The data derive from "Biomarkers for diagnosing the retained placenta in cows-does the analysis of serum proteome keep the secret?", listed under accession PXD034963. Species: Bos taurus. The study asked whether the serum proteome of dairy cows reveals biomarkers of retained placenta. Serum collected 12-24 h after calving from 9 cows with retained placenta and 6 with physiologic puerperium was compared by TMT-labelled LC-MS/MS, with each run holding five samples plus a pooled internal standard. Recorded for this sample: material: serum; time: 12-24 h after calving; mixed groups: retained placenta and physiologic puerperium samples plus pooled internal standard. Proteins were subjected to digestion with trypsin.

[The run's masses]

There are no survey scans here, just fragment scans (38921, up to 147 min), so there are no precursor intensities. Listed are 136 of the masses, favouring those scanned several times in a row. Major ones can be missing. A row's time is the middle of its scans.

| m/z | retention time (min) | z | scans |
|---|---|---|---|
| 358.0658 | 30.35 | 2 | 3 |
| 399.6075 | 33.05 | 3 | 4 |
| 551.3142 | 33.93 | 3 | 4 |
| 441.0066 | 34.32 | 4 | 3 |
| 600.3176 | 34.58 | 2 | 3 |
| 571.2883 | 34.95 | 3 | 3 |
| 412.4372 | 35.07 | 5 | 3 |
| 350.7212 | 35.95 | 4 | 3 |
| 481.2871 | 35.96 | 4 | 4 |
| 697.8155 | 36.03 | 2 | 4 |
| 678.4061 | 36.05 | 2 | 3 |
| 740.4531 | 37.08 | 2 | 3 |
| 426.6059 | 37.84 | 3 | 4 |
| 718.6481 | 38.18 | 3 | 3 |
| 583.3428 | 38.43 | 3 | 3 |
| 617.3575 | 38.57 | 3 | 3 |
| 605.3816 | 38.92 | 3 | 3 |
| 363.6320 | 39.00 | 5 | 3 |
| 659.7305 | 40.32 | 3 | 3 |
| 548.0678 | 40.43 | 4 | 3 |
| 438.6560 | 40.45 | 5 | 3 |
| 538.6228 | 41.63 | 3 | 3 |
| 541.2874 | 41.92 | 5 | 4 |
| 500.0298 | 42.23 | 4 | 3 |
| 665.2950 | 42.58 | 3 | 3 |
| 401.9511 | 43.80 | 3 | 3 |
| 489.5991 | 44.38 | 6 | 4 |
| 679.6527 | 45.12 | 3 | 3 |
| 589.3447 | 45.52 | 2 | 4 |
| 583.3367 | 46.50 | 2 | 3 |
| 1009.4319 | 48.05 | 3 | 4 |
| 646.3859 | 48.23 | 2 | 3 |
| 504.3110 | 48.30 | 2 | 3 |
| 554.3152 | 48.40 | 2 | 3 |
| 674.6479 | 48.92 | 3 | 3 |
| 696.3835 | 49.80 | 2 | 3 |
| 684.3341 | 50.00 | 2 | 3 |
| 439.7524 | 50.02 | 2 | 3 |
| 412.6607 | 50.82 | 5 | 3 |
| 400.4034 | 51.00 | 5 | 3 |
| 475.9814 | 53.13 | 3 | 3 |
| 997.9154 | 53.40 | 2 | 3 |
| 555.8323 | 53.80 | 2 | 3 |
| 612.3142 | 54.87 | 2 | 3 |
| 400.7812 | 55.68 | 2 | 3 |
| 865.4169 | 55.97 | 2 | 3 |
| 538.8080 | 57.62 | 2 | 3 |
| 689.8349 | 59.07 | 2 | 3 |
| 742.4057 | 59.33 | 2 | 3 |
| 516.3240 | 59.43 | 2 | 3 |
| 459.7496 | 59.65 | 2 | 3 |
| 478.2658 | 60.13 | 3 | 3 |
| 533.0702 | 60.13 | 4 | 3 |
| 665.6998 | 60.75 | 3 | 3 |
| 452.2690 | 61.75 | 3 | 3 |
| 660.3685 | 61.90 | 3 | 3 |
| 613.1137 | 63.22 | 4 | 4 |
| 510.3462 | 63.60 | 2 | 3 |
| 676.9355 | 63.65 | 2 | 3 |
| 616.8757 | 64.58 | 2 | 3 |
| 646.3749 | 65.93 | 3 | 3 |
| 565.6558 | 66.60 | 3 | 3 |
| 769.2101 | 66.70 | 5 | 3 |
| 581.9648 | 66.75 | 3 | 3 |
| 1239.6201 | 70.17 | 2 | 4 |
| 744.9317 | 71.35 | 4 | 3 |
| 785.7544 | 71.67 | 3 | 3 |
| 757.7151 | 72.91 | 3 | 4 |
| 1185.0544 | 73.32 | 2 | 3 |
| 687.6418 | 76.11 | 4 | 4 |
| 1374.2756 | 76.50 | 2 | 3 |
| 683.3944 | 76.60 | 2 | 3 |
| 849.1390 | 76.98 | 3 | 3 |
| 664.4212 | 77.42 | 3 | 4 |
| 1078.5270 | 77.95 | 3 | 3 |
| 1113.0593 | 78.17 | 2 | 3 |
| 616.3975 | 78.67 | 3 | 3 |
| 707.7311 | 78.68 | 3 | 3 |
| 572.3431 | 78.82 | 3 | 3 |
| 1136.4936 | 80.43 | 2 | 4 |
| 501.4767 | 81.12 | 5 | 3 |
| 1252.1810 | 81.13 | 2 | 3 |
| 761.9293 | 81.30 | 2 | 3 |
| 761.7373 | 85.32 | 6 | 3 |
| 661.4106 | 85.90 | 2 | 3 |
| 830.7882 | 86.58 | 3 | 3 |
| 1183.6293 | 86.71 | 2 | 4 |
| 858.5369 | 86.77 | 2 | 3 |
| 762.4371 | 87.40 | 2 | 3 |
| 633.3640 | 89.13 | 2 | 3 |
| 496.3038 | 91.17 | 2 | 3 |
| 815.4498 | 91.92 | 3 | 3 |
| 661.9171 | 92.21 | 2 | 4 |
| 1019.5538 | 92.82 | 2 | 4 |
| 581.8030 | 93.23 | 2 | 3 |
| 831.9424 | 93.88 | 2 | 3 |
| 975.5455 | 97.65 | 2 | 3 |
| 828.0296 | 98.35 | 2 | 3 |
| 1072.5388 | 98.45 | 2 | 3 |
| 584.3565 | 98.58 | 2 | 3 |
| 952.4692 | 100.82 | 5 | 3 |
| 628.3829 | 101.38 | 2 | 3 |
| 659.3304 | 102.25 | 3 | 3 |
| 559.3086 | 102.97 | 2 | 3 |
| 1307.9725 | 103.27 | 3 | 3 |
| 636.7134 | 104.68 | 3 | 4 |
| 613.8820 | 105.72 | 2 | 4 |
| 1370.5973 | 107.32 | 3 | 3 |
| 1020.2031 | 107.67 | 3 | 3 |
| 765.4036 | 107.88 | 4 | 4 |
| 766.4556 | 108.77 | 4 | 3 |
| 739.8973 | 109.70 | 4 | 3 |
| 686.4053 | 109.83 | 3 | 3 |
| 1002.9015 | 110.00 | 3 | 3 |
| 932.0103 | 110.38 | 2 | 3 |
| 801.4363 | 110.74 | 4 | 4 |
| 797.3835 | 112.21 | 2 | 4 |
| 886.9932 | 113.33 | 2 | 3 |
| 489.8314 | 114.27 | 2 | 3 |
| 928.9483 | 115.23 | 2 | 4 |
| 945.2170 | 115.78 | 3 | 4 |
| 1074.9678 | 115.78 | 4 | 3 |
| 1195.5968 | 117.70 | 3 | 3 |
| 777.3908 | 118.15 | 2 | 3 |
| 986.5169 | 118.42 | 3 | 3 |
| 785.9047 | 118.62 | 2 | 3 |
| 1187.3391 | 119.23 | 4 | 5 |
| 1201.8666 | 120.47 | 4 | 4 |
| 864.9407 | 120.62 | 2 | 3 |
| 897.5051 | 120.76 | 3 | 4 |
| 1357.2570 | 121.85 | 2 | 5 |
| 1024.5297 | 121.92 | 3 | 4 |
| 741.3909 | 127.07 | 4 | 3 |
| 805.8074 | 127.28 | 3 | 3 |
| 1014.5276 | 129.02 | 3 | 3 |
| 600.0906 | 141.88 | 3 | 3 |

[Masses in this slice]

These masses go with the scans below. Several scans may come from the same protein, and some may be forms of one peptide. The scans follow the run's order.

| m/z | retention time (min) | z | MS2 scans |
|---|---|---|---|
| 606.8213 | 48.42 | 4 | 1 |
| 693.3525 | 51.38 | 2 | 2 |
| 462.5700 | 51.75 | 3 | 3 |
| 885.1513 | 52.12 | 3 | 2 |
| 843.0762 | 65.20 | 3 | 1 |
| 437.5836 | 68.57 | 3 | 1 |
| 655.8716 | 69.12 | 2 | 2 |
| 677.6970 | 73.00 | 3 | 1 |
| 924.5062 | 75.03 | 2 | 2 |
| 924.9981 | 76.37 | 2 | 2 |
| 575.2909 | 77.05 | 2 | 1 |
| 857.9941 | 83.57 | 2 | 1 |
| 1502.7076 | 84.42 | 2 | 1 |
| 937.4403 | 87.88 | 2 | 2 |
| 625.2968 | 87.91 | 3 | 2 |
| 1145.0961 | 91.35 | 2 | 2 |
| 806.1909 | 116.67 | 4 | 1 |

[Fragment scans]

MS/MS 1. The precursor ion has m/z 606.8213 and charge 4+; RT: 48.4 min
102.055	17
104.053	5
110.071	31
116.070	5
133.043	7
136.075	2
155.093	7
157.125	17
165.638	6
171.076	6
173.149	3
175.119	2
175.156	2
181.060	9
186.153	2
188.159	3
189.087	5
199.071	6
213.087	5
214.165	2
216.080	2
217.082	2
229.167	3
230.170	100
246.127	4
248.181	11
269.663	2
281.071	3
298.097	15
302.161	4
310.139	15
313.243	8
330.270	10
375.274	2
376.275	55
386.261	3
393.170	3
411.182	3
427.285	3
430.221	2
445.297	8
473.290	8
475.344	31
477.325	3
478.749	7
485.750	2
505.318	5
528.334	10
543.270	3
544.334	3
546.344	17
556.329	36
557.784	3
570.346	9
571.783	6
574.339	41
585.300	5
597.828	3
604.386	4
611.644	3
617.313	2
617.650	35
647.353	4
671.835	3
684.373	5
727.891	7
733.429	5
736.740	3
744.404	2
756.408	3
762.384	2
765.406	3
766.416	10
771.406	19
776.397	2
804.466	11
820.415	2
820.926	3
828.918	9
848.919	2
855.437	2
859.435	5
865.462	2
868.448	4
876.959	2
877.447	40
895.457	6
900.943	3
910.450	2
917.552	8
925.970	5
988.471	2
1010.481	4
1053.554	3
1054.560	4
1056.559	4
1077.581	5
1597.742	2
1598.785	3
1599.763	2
ID: ESK[+229.1629]PPDSSK[+229.1629]DEC[+57.0215]MVK[+229.1629]
Chance of being right: 99%
Fragment assignments:
230.17,cleaved tag
376.28,y1
574.34,b3
877.45,y11++
556.33,b3-H2O
617.65,y12+++
475.34,y2
771.41,y9++
102.06,a1
546.34,a3
310.14,internal PPD
766.42,y4
828.92,y10++
473.29,internal K[+229.1629]D
445.30,internal SK[+229.1629]
133.04,imm C(cam)
727.89,y8++
199.07,b2-H2O
895.46,y5
925.97,y12++
585.30,y11+++
189.09,a2
859.44,internal PDSSK[+229.1629]D
684.37,y7++
104.05,imm M
213.09,internal PD
868.45,y11-H2O++
647.35,internal DSSK[+229.1629]
1010.48,y6
756.41,b10-H2O++
736.74,y13+++
820.93,b11-H2O++
900.94,b12-H2O++
427.29,internal SK[+229.1629]-H2O
217.08,b2
744.40,internal PDSSK[+229.1629]
865.46,b6-H2O

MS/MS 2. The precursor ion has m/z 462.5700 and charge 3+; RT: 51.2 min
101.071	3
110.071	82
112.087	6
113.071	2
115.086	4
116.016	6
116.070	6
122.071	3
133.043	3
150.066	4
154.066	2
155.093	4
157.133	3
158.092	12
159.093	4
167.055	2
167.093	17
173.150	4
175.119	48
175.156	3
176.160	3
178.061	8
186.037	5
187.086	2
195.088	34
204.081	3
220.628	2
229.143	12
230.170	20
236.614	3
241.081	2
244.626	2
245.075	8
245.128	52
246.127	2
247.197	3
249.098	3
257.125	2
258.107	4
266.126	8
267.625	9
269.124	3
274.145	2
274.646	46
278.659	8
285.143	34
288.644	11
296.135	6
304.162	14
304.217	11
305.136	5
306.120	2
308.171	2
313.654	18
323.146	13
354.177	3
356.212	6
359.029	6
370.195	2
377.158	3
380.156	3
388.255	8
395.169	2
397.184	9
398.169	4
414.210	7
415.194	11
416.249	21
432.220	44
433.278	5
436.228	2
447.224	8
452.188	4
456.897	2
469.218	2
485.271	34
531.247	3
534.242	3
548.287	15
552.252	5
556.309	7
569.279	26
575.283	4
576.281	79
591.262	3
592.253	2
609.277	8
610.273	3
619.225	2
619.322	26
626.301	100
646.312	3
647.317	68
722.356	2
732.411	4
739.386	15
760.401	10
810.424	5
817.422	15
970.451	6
ID: [+229.1629]-WC[+57.0215]AIGHQER
Chance of being right: 99%
Fragment assignments:
626.30,y5
110.07,imm H
576.28,b2
647.32,b3
175.12,y1
432.22,y3
285.14,y4++
195.09,internal GH
569.28,y4
619.32,a3
416.25,b1
230.17,cleaved tag
313.65,y5++
167.09,internal GH-CO
739.39,y6
548.29,a2
817.42,b5
304.16,y2
323.15,internal GHQ
158.09,y1-NH3
415.19,y3-NH3
760.40,b4
266.13,internal HQ
609.28,y5-NH3
388.26,a1
414.21,y3-H2O
112.09,imm R-NH3
970.45,y8
552.25,y4-NH3
810.42,y7
732.41,a4
452.19,internal GHQE
258.11,internal QE
159.09,imm W
377.16,internal HQE-H2O
133.04,imm C(cam)
101.07,imm Q
370.20,y6++
722.36,y6-NH3
308.17,internal IGH
456.90,parent-NH3+++
436.23,internal IGHQ
395.17,internal HQE

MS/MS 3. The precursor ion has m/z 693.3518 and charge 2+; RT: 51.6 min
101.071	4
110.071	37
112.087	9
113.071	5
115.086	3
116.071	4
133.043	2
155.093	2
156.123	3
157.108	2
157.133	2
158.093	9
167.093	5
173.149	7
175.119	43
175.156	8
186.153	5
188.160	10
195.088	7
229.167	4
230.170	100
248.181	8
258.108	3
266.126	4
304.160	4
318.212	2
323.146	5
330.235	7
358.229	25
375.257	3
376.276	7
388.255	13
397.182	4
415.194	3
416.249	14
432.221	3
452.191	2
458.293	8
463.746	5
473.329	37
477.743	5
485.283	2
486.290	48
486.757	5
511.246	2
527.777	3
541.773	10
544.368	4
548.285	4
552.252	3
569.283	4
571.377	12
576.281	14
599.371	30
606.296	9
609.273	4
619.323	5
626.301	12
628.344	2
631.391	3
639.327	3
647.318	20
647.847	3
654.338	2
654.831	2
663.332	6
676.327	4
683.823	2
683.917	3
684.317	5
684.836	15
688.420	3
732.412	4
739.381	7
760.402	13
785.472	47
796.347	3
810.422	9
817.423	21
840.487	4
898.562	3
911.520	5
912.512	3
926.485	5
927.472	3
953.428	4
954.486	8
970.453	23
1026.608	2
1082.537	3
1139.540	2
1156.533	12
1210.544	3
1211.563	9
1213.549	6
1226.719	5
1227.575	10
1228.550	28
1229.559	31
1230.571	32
Same neutral mass as scan 2, at another charge and at about the same time. Recurring here: scan 2's y1, y2, y3, y4, y5, y6, y7 and y8.
ID: [+229.1629]-WC[+57.0215]AIGHQER
Chance of being right: 99%
Fragment assignments:
230.17,cleaved tag
175.12,y1
110.07,imm H
970.45,y8
817.42,b5
647.32,b3
684.84,parent-NH3++
416.25,b1
576.28,b2
388.26,a1
760.40,b4
626.30,y5
541.77,b7++
606.30,b8++
810.42,y7
112.09,imm R-NH3
158.09,y1-NH3
954.49,b6
739.38,y6
619.32,a3
323.15,internal GHQ
477.74,b6++
926.49,a6
569.28,y4
101.07,imm Q
732.41,a4
609.27,y5-NH3
953.43,y8-NH3
304.16,y2
548.29,a2
432.22,y3
552.25,y4-NH3
415.19,y3-NH3
1082.54,b7
133.04,imm C(cam)
157.11,y1-H2O
452.19,internal GHQE

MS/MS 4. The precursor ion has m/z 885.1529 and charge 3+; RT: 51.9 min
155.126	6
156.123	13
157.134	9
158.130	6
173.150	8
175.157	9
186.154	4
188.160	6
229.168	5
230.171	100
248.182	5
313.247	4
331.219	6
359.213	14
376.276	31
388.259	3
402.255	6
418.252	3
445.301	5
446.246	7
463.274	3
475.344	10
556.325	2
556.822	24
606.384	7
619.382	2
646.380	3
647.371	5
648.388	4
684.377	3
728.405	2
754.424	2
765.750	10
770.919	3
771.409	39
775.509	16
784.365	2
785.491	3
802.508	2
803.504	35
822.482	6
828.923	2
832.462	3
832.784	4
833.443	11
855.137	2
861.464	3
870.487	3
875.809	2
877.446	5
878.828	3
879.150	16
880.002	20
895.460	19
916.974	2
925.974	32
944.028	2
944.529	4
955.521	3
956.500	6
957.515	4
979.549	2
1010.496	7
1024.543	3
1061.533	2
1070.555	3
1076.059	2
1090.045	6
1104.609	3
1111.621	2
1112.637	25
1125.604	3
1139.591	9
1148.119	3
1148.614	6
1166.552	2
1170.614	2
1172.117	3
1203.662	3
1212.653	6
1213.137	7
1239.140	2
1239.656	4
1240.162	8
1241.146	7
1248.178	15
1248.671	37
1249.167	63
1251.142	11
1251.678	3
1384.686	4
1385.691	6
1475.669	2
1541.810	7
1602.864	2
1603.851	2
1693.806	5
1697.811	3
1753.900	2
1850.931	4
Relative to scan 1, this peptide measures about 229.18 Da heavier. Shared peaks include that scan's y2, y5, y6, y7++, y9++, y10++, y11++ and y12++. Shifted by that mass: that scan's b3 to 803.50.
ID: [+229.1629]-ESK[+229.1629]PPDSSK[+229.1629]DEC[+57.0215]MVK[+229.1629]
Chance of being right: 99%
Fragment assignments:
230.17,cleaved tag
771.41,y9++
803.50,b3
925.97,y12++
376.28,y1
1112.64,b6
556.82,b6++
880.00,b10++
895.46,y5
879.15,parent-H2O+++
775.51,a3
359.21,b1
765.75,y14+++
475.34,y2
1139.59,b14++
446.25,b2
1010.50,y6
606.38,y3
1541.81,y9
1148.61,y14++ isotope
822.48,b9++
402.26,b3++
331.22,a1
1090.05,b13++
877.45,y11++
445.30,internal SK[+229.1629]
944.53,b11++
1850.93,y12
1024.54,b12++
1104.61,y13++
785.49,b3-H2O
1148.12,y14++
684.38,y7++
418.25,a2
916.97,y12-H2O++
828.92,y10++
1753.90,y11

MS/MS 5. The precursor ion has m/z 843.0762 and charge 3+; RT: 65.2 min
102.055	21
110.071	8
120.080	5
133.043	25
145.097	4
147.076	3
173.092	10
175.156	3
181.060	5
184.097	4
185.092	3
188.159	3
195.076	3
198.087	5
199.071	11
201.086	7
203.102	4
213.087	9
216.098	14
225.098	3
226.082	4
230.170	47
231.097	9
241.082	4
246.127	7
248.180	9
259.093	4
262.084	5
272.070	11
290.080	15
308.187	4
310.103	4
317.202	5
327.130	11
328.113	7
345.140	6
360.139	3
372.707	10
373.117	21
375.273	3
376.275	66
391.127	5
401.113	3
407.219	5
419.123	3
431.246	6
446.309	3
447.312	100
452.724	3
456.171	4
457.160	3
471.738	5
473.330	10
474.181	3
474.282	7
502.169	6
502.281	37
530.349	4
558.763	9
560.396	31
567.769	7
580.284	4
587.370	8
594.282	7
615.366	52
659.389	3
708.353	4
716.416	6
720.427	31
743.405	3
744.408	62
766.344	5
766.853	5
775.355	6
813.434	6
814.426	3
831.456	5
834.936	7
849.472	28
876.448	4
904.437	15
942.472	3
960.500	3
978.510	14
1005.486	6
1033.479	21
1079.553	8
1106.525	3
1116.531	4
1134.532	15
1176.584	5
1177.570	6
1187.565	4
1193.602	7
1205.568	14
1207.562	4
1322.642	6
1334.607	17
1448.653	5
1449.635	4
ID: [+229.1629]-SGGAIEC[+57.0215]ETAENTEEC[+57.0215]IAK[+229.1629]
Chance of being right: 99%
Fragment assignments:
447.31,y2
376.28,y1
744.41,b6
615.37,b5
230.17,cleaved tag
502.28,b4
560.40,y3
720.43,y4
849.47,y5
133.04,imm C(cam)
373.12,internal C[+57.0215]ET-H2O
1033.48,b8
102.06,imm E
1334.61,b11
290.08,internal EC[+57.0215]
904.44,b7
1134.53,b9
216.10,internal NT
978.51,y6
1205.57,b10
327.13,internal ENT-H2O
272.07,internal EC[+57.0215]-H2O
173.09,internal TA
213.09,internal ET-H2O
231.10,internal ET
1079.55,y7
587.37,a5
1193.60,y8
201.09,internal AE
431.25,b3
1177.57,a10
716.42,a6
1322.64,y9
1005.49,a8
345.14,internal ENT
391.13,internal C[+57.0215]ET
317.20,b1
1176.58,y8-NH3
1448.65,b12
831.46,y5-H2O
198.09,internal NT-H2O
262.08,internal EC[+57.0215]-CO
876.45,a7
145.10,internal TA-CO
1187.57,b10-H2O
259.09,internal EE
203.10,internal ET-CO
241.08,internal EE-H2O
960.50,y6-H2O
419.12,internal EC[+57.0215]E
401.11,internal EC[+57.0215]E-H2O
360.14,internal TEE
474.18,internal ENTE

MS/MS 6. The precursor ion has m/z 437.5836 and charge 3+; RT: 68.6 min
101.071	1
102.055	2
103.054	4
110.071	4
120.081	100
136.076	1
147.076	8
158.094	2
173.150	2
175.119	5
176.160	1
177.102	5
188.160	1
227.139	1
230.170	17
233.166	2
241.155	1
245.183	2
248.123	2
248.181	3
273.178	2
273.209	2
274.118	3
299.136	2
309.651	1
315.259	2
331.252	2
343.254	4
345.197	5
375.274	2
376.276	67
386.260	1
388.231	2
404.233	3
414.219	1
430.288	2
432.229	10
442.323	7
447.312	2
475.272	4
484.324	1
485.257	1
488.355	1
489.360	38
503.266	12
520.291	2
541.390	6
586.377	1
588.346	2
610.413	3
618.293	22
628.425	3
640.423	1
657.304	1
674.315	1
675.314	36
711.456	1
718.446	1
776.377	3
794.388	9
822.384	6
ID: [+229.1629]-DSADGFLK[+229.1629]
Chance of being right: 99%
Fragment assignments:
120.08,imm F
376.28,y1
489.36,y2
675.31,b5
618.29,b4
230.17,cleaved tag
503.27,b3
432.23,b2
794.39,a6
822.38,b6
345.20,b1
475.27,a3
404.23,a2
245.18,y2++
485.26,b3-H2O
657.30,b5-H2O
414.22,b2-H2O

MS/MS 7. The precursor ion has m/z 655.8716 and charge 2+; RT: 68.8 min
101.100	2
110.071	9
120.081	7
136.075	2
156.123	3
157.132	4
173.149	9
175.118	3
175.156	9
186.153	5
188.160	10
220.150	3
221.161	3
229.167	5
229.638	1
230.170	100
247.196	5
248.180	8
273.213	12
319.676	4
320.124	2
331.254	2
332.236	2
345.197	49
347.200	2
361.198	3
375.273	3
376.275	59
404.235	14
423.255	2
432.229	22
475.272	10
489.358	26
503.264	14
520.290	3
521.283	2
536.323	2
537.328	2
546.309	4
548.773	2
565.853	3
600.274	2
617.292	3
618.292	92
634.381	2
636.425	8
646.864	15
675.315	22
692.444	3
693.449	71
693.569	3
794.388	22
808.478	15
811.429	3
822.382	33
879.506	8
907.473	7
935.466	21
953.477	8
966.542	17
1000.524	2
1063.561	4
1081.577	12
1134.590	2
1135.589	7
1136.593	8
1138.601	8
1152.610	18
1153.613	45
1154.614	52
Same neutral mass as scan 6, at another charge and at about the same time. Recurring here: that scan's b1, b2, b3, b4, b5, b6, y1 and y2.
ID: [+229.1629]-DSADGFLK[+229.1629]
Chance of being right: 99%
Fragment assignments:
230.17,cleaved tag
618.29,b4
693.45,y4
376.28,y1
345.20,b1
822.38,b6
489.36,y2
794.39,a6
432.23,b2
675.32,b5
935.47,b7
966.54,y7
646.86,parent-H2O++
808.48,y5
503.26,b3
404.24,a2
475.27,a3
636.43,y3
879.51,y6
907.47,a7
120.08,imm F
320.12,internal DGF

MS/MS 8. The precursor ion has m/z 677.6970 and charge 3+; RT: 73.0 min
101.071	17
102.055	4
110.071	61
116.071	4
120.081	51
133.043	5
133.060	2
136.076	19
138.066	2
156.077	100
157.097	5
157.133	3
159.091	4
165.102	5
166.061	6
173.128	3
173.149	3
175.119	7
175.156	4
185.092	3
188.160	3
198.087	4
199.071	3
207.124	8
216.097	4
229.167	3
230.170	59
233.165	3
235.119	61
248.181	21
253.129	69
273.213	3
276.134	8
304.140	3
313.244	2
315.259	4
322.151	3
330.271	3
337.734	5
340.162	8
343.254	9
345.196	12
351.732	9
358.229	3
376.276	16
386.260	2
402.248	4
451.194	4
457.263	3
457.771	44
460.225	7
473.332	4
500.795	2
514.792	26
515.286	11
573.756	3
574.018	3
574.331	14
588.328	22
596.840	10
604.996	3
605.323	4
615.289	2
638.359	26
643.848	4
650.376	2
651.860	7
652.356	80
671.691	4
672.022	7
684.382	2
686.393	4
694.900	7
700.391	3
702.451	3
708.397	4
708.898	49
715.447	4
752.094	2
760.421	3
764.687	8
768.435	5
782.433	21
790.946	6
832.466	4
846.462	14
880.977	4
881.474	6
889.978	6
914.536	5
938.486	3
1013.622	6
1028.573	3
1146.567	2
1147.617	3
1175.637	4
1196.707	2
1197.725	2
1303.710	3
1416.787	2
ID: [+229.1629]-DK[+229.1629]PDNFQLFQSPH
Chance of being right: 99%
Fragment assignments:
156.08,y1
652.36,b7++
253.13,y2
235.12,y2-H2O
110.07,imm H
230.17,cleaved tag
120.08,imm F
708.90,b8++
457.77,b4++
514.79,b5++
588.33,b6++
782.43,b9++
101.07,imm Q
846.46,b10++
345.20,b1
351.73,b2++
340.16,y3
276.13,internal FQ
672.02,parent-NH3+++
889.98,b11++
881.47,b11-H2O++ isotope
157.10,internal SP-CO
914.54,b4
451.19,y4-NH3
643.85,b7-NH3++
880.98,b11-H2O++
198.09,internal QS-H2O
216.10,internal QS
671.69,parent-H2O+++
1175.64,b6
1303.71,b7
700.39,b8-NH3++
185.09,internal SP
322.15,y3-H2O
1028.57,b5
702.45,b2
615.29,y5
138.07,y1-H2O
1416.79,b8

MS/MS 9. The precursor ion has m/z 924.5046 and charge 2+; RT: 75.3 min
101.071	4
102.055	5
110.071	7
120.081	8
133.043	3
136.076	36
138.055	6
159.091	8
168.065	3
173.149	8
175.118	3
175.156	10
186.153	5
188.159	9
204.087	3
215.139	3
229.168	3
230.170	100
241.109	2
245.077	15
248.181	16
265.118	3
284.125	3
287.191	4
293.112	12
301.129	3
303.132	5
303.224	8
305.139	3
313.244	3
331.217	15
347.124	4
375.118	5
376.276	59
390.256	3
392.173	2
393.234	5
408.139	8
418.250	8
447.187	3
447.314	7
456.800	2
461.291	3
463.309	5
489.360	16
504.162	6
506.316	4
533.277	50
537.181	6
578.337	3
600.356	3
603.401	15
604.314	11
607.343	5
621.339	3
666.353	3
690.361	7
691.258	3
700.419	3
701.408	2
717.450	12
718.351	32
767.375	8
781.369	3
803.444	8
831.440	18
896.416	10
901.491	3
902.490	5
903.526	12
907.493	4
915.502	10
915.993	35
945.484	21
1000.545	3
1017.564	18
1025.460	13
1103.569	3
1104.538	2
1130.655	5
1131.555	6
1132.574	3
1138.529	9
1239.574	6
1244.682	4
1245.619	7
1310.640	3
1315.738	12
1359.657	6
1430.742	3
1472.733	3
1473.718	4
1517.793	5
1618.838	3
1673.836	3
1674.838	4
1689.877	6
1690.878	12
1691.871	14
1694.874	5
ID: [+229.1629]-TSDANINWNNLK[+229.1629]
Chance of being right: 99%
Fragment assignments:
230.17,cleaved tag
376.28,y1
533.28,b3
915.99,parent-NH3++
718.35,b5
945.48,b7
831.44,b6
1017.56,y6
489.36,y2
603.40,y3
331.22,b1
717.45,y4
903.53,y5
1315.74,y9
604.31,b4
915.50,parent-H2O++
803.44,a6
303.22,a1
159.09,imm W
418.25,b2
1245.62,b9
690.36,a5
1359.66,b10
1131.56,b8
1517.79,y11
1130.66,y7
1244.68,y8
1000.55,y6-NH3
1472.73,b11
1103.57,a8
301.13,internal NW
700.42,y4-NH3
390.26,a2
1430.74,y10

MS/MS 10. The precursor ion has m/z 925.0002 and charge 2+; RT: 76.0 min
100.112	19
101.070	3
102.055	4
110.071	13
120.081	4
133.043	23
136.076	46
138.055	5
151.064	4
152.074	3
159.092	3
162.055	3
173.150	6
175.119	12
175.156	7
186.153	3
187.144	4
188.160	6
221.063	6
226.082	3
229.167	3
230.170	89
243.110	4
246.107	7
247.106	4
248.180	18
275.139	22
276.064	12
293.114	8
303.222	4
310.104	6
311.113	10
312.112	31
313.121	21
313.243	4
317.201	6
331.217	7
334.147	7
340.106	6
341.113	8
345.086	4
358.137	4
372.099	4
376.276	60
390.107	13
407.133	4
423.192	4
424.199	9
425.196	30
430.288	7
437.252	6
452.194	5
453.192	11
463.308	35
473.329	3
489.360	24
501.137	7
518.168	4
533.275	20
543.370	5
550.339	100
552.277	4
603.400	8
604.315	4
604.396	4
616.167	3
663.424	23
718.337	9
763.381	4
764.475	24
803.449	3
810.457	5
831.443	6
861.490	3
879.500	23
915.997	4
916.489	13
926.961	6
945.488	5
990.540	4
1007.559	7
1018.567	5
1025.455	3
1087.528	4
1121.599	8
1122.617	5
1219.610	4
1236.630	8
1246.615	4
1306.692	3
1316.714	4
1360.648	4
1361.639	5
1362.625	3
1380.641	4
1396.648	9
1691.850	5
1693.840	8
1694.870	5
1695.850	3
Compared with scan 9, the neutral mass is about 0.99 Da heavier. Recurring here: scan 9's b1, b3, b4, b6, b7, y1, y2 and y3. Shifted by that mass: that scan's b10 to 1360.65, y6 to 1018.57, y9 to 1316.71.
ID: [+229.1629]-TSDANINWN[+0.9840]NLK[+229.1629]
Chance of being right: 80%
Other possibilities: [+229.1629]-TSDANINWNN[+0.9840]LK[+229.1629], 15%
The fragments leave the site open.
Fragment assignments, assuming the first:
230.17,cleaved tag
376.28,y1
489.36,y2
533.28,b3
916.49,parent-NH3++
603.40,y3
331.22,b1
831.44,b6
1018.57,y6
945.49,b7
1316.71,y9
916.00,parent-H2O++
1360.65,b10
303.22,a1
604.32,b4
803.45,a6
159.09,imm W

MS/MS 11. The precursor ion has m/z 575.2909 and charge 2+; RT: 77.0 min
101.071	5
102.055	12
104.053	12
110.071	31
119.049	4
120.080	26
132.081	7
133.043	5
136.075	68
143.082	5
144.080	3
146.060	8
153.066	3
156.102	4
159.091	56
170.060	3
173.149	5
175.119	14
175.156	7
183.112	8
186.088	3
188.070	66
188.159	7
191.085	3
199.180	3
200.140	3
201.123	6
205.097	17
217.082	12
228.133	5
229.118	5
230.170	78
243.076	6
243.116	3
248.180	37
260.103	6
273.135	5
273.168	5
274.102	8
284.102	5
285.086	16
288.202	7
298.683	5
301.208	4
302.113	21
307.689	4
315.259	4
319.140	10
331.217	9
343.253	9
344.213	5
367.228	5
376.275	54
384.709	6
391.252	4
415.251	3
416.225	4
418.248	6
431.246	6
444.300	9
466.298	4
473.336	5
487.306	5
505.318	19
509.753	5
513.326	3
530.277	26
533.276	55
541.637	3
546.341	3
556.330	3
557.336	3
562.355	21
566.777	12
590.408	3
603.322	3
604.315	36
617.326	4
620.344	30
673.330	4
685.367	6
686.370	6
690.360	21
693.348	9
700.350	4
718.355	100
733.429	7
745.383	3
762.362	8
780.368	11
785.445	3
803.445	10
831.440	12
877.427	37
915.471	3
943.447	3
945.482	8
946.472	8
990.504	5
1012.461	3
Against scan 9, the neutral mass is about 698.43 Da lighter. Recurring here: that scan's b1, b2, b3, b4, b5, b6 and b7. Moved by the same mass: scan 9's y5 to 205.10 (y1 here), y6 to 319.14 (y2 here).
ID: [+229.1629]-TSDANINW
Chance of being right: 99%
Fragment assignments:
718.36,b5
230.17,cleaved tag
159.09,imm W
533.28,b3
604.32,b4
302.11,y2-NH3
690.36,a5
205.10,y1
566.78,parent-NH3++
831.44,b6
319.14,y2
803.45,a6
331.22,b1
274.10,internal SDA
945.48,b7
418.25,b2
700.35,b5-H2O

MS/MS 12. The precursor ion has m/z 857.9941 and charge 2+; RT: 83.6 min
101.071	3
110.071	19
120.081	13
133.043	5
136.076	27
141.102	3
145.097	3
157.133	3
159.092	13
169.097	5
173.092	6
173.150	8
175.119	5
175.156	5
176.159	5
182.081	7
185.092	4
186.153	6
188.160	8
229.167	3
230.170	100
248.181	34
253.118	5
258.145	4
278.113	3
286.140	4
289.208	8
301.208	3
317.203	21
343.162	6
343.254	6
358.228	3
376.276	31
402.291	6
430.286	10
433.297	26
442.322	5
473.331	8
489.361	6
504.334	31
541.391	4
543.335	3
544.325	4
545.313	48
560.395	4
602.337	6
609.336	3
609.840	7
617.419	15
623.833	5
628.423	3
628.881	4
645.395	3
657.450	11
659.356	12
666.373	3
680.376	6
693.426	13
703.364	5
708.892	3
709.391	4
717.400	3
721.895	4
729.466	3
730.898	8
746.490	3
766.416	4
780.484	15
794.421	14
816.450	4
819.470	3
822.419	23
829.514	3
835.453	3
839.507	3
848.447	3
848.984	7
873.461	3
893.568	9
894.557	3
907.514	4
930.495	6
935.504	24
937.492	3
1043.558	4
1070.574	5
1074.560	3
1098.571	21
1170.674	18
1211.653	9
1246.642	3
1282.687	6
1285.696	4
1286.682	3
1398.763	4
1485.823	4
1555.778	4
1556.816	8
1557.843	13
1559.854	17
ID: [+229.1629]-SLDGGYLYIAGK[+229.1629]
Chance of being right: 99%
Fragment assignments:
230.17,cleaved tag
545.31,b3
504.33,y3
376.28,y1
136.08,imm Y
433.30,y2
935.50,b7
822.42,b6
317.20,b1
1098.57,b8
1170.67,y9
617.42,y4
780.48,y5
794.42,a6
659.36,b5
430.29,b2
1211.65,b9
893.57,y6
289.21,a1
848.98,parent-H2O++
1282.69,b10
343.16,internal LDGG
402.29,a2
602.34,b4
1070.57,a8
286.14,internal LDG
1285.70,y10
907.51,a7
278.11,internal GGY

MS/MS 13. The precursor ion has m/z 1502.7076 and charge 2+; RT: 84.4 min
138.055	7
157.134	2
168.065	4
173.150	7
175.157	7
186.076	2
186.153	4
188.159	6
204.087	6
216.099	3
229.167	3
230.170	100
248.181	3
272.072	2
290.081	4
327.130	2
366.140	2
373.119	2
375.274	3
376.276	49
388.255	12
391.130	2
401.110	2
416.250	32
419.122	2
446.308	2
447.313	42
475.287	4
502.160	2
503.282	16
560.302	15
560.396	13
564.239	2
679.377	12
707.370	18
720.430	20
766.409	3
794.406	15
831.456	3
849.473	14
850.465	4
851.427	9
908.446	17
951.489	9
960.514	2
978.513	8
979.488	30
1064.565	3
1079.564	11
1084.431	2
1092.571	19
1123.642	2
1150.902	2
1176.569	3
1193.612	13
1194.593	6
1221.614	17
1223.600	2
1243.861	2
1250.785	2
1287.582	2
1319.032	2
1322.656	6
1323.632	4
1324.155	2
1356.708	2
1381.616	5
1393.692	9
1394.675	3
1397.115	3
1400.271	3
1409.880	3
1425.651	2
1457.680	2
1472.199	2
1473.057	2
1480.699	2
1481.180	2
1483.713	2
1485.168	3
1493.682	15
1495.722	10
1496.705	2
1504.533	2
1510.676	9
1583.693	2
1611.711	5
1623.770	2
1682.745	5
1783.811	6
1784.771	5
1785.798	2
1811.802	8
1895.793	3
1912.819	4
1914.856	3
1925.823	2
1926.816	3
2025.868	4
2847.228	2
Relative to scan 5, the neutral mass is about 477.19 Da heavier. Shared peaks include scan 5's y2, y3, y4, y5, y6, y7, y8 and y9. Moved by the same mass: that scan's b1 to 794.41 (b5 here), b3 to 908.45 (b7 here), b4 to 979.49 (b8 here), b5 to 1092.57 (b9 here), b6 to 1221.61 (b10 here).
ID: [+229.1629]-WSGFSGGAIEC[+57.0215]ETAENTEEC[+57.0215]IAK[+229.1629]
Chance of being right: 99%
Fragment assignments:
230.17,cleaved tag
376.28,y1
447.31,y2
416.25,b1
979.49,b8
720.43,y4
1092.57,b9
707.37,b4
1221.61,b10
908.45,b7
503.28,b2
1493.68,parent-H2O++
560.30,b3
794.41,b5
849.47,y5
1193.61,y8
560.40,y3
388.26,a1
679.38,a4
1079.56,y7
1510.68,b12
851.43,b6
1393.69,y10
951.49,a8
978.51,y6
1811.80,b15
1322.66,y9
1783.81,y13
1611.71,b13
1682.75,b14
1912.82,y14
475.29,a2
290.08,internal EC[+57.0215]
1926.82,b16 isotope
766.41,a5
216.10,internal NT
831.46,y5-H2O
1176.57,y8-NH3
1895.79,y14-NH3
1623.77,y12
960.51,y6-H2O
1925.82,b16
391.13,internal C[+57.0215]ET
419.12,internal EC[+57.0215]E
272.07,internal EC[+57.0215]-H2O
401.11,internal EC[+57.0215]E-H2O
373.12,internal C[+57.0215]ET-H2O

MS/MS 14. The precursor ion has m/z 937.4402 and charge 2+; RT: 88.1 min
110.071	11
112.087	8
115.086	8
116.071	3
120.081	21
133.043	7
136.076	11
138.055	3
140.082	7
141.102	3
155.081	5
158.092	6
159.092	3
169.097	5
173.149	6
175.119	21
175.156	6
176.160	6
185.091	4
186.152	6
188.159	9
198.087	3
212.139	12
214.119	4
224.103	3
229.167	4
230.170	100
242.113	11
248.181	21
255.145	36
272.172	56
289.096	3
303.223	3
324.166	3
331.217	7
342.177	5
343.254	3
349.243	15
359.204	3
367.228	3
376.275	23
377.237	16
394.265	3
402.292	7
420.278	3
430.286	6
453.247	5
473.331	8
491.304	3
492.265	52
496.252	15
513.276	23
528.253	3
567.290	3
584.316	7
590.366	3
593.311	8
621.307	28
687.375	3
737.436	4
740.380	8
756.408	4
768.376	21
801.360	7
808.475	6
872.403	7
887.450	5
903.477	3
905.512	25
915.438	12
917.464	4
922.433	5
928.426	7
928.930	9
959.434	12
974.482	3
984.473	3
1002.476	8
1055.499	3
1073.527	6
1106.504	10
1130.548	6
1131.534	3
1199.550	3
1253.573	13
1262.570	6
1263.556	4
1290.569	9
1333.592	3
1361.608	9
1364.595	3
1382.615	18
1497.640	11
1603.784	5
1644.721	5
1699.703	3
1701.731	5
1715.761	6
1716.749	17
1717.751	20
ID: [+229.1629]-FDEFFSAGC[+57.0215]APGSPR
Chance of being right: 99%
Fragment assignments:
230.17,cleaved tag
272.17,y2
492.27,b2
255.15,y2-NH3
621.31,b3
513.28,y5
175.12,y1
120.08,imm F
768.38,b4
1382.62,y13
377.24,b1
349.24,a1
496.25,y5-NH3
1253.57,y12
959.43,y10
915.44,b5
1497.64,y14
242.11,internal PGS
1106.50,y11
928.93,parent-NH3++
1361.61,b10
1290.57,b9
593.31,a3
1002.48,b6
740.38,a4
112.09,imm R-NH3
872.40,y9
584.32,y6
801.36,y8
928.43,parent-H2O++
133.04,imm C(cam)
1262.57,a9
158.09,y1-NH3
887.45,a5
155.08,internal PG
342.18,y3-NH3
169.10,internal AP
185.09,internal SP
984.47,b6-H2O
289.10,internal AGC[+57.0215]
1364.60,y13-H2O
1055.50,b7-H2O
224.10,internal PGS-H2O
141.10,internal AP-CO
567.29,y6-NH3
359.20,y3
974.48,a6

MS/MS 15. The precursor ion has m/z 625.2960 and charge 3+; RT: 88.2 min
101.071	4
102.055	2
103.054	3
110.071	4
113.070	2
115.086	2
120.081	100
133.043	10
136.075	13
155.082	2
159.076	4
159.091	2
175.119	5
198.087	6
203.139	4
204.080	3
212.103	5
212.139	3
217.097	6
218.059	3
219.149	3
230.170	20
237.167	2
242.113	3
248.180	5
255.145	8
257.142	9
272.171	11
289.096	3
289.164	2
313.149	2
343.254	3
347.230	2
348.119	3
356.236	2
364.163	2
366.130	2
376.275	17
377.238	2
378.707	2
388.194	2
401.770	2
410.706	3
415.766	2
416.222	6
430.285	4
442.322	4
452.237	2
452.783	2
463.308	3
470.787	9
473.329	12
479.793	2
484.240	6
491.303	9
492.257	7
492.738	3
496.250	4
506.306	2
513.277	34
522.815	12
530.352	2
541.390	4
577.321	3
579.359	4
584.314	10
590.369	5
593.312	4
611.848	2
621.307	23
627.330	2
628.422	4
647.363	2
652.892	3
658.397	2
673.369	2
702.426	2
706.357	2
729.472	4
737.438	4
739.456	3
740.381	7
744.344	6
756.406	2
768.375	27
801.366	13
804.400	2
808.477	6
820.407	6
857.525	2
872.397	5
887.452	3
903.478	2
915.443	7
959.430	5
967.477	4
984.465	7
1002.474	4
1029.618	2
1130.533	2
Same neutral mass as scan 14, at another charge and at about the same time. Recurring here: that scan's b6, y1, y2, y5, y6, y8, y9 and y10.
ID: [+229.1629]-FDEFFSAGC[+57.0215]APGSPR
Chance of being right: 99%
Fragment assignments:
120.08,imm F
513.28,y5
768.38,b4
621.31,b3
230.17,cleaved tag
801.37,y8
272.17,y2
584.31,y6
133.04,imm C(cam)
257.14,y5++
255.15,y2-NH3
915.44,b5
984.47,b6-H2O
740.38,a4
744.34,y7
416.22,y4
959.43,y10
175.12,y1
872.40,y9
593.31,a3
159.08,internal SA
1002.47,b6
496.25,y5-NH3
887.45,a5
289.10,internal AGC[+57.0215]
218.06,internal GC[+57.0215]
242.11,internal PGS
1130.53,b8
102.06,imm E
313.15,internal APGS
377.24,b1
155.08,internal PG
364.16,y7-NH3++
Probably co-isolated: [+229.1629]-TVM[+15.9949]ENFVAFVDK[+229.1629] [z=3] - y1 376.28, b2 430.29, y2 491.30, b3 577.32, y3 590.37, y4 737.44, y5 808.48, b5 820.41, b6 967.48

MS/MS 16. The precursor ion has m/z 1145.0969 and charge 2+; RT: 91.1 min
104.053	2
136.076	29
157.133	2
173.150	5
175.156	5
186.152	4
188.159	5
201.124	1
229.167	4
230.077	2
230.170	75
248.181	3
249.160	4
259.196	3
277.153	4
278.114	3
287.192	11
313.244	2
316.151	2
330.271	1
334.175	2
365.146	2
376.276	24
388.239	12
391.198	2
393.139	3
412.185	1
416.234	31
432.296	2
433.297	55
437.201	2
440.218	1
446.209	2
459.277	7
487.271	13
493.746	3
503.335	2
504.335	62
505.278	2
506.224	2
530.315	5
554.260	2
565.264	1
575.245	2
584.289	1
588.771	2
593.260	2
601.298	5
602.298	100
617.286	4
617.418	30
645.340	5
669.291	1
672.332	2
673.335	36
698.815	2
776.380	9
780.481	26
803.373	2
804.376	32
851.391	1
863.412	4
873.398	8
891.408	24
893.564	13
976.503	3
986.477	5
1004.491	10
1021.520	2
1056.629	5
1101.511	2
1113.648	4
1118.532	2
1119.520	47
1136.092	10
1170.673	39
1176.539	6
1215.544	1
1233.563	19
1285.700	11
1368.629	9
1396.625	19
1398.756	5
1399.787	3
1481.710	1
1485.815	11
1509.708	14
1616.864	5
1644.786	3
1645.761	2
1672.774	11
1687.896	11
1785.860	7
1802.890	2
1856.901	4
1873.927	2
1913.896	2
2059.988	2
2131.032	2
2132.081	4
Relative to scan 12, this peptide measures about 574.21 Da heavier. The peaks in common include that scan's y1, y2, y3, y4, y5, y6, y9 and y10. Shifted by that mass: that scan's b1 to 891.41 (b7 here), b2 to 1004.49 (b8 here), b3 to 1119.52 (b9 here), b4 to 1176.54 (b10 here), b5 to 1233.56 (b11 here).
ID: [+229.1629]-GEADAMSLDGGYLYIAGK[+229.1629]
Chance of being right: 99%
Fragment assignments:
602.30,b4
230.17,cleaved tag
504.34,y3
433.30,y2
1119.52,b9
1170.67,y9
673.34,b5
804.38,b6
416.23,b2
617.42,y4
136.08,imm Y
780.48,y5
891.41,b7
376.28,y1
1233.56,b11
1396.63,b12
1509.71,b13
893.56,y6
487.27,b3
388.24,a2
287.19,b1
1285.70,y10
1485.82,y12
1687.90,y14
1672.77,b14
1004.49,b8
1136.09,parent-H2O++
1368.63,a12
776.38,a6
873.40,b7-H2O
1785.86,b15
459.28,a3
1176.54,b10
986.48,b8-H2O
645.34,a5
1056.63,y7
1616.86,y13
1856.90,b16
1113.65,y8
863.41,a7
277.15,internal YL
249.16,internal YL-CO
259.20,a1
976.50,a8
393.14,internal DGGY
278.11,internal GGY
1644.79,a14
391.20,internal GGYL
230.08,internal DGG
316.15,internal SLD
1101.51,b9-H2O
334.18,internal GYL
104.05,imm M
1481.71,a13
201.12,internal SL
584.29,b4-H2O
1215.54,b11-H2O
440.22,internal YLY

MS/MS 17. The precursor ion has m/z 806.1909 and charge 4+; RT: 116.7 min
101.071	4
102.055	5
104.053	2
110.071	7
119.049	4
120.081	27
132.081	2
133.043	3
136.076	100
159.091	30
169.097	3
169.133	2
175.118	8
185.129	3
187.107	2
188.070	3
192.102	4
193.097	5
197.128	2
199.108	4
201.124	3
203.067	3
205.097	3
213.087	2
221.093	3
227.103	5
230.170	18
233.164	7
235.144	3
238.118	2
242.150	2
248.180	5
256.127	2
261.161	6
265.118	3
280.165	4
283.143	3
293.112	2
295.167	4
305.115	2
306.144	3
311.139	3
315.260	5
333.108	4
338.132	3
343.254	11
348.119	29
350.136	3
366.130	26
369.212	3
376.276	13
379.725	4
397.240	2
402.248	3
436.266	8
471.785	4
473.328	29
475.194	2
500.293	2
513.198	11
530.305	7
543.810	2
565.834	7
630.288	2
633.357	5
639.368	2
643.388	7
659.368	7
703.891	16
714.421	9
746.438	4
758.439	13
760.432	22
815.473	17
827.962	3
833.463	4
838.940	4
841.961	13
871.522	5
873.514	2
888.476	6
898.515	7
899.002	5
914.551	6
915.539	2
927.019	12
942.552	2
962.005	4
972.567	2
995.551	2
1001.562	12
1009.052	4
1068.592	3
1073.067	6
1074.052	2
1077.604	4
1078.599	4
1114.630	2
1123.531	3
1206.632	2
ID: [+229.1629]-IPSK[+229.1629]MDFELYLGYEYVTALQNLR
Chance of being right: 99%
Fragment assignments:
136.08,imm Y
120.08,imm F
760.43,b9++
230.17,cleaved tag
815.47,y7
703.89,b8++
841.96,b10++
927.02,b12++
513.20,internal GYEY
343.25,b1
714.42,y6
175.12,y1
565.83,b6++
898.52,b11++
530.31,y4
643.39,y5
914.55,y8
1073.07,b14++
193.10,internal GY-CO
102.06,imm E
315.26,a1
1078.60,y9 isotope
1077.60,y9
101.07,imm Q
350.14,internal GYE
265.12,internal YE-CO
201.12,internal VT
402.25,y3
185.13,internal AL
221.09,internal GY
104.05,imm M
242.15,internal LQ
1206.63,y10
293.11,internal YE
639.37,b7++

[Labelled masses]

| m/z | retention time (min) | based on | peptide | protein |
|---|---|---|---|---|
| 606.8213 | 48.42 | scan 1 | ESK[+229.1629]PPDSSK[+229.1629]DEC[+57.0215]MVK[+229.1629] | TF |
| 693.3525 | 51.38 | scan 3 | [+229.1629]-WC[+57.0215]AIGHQER | TF |
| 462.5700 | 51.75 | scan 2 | [+229.1629]-WC[+57.0215]AIGHQER | TF |
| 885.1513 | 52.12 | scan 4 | [+229.1629]-ESK[+229.1629]PPDSSK[+229.1629]DEC[+57.0215]MVK[+229.1629] | TF |
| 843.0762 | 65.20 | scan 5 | [+229.1629]-SGGAIEC[+57.0215]ETAENTEEC[+57.0215]IAK[+229.1629] | TF |
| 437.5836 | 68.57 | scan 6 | [+229.1629]-DSADGFLK[+229.1629] | TF |
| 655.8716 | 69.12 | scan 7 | [+229.1629]-DSADGFLK[+229.1629] | TF |
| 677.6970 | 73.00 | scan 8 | [+229.1629]-DK[+229.1629]PDNFQLFQSPH | TF |
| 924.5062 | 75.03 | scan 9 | [+229.1629]-TSDANINWNNLK[+229.1629] | TF |
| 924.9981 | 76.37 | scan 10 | [+229.1629]-TSDANINWN[+0.9840]NLK[+229.1629] (site uncertain) | TF |
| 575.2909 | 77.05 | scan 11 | [+229.1629]-TSDANINW | TF |
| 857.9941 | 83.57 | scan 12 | [+229.1629]-SLDGGYLYIAGK[+229.1629] | TF |
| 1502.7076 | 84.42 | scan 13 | [+229.1629]-WSGFSGGAIEC[+57.0215]ETAENTEEC[+57.0215]IAK[+229.1629] | TF |
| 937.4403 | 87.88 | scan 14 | [+229.1629]-FDEFFSAGC[+57.0215]APGSPR | TF |
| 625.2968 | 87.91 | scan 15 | [+229.1629]-FDEFFSAGC[+57.0215]APGSPR | TF |
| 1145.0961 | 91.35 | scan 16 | [+229.1629]-GEADAMSLDGGYLYIAGK[+229.1629] | TF |
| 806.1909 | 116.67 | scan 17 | [+229.1629]-IPSK[+229.1629]MDFELYLGYEYVTALQNLR | TF |

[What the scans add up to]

- Scans 1, 2, 3, 4, 5, 6, 7, 8, 9, 10, 11, 12, 13, 14, 15, 16 and 17: 12 peptides of Serotransferrin (TF, Q29443). These scans cover residues 300-312, 320-374, 380-402, 406-423, 457-468 and 499-513 of its 704 residues.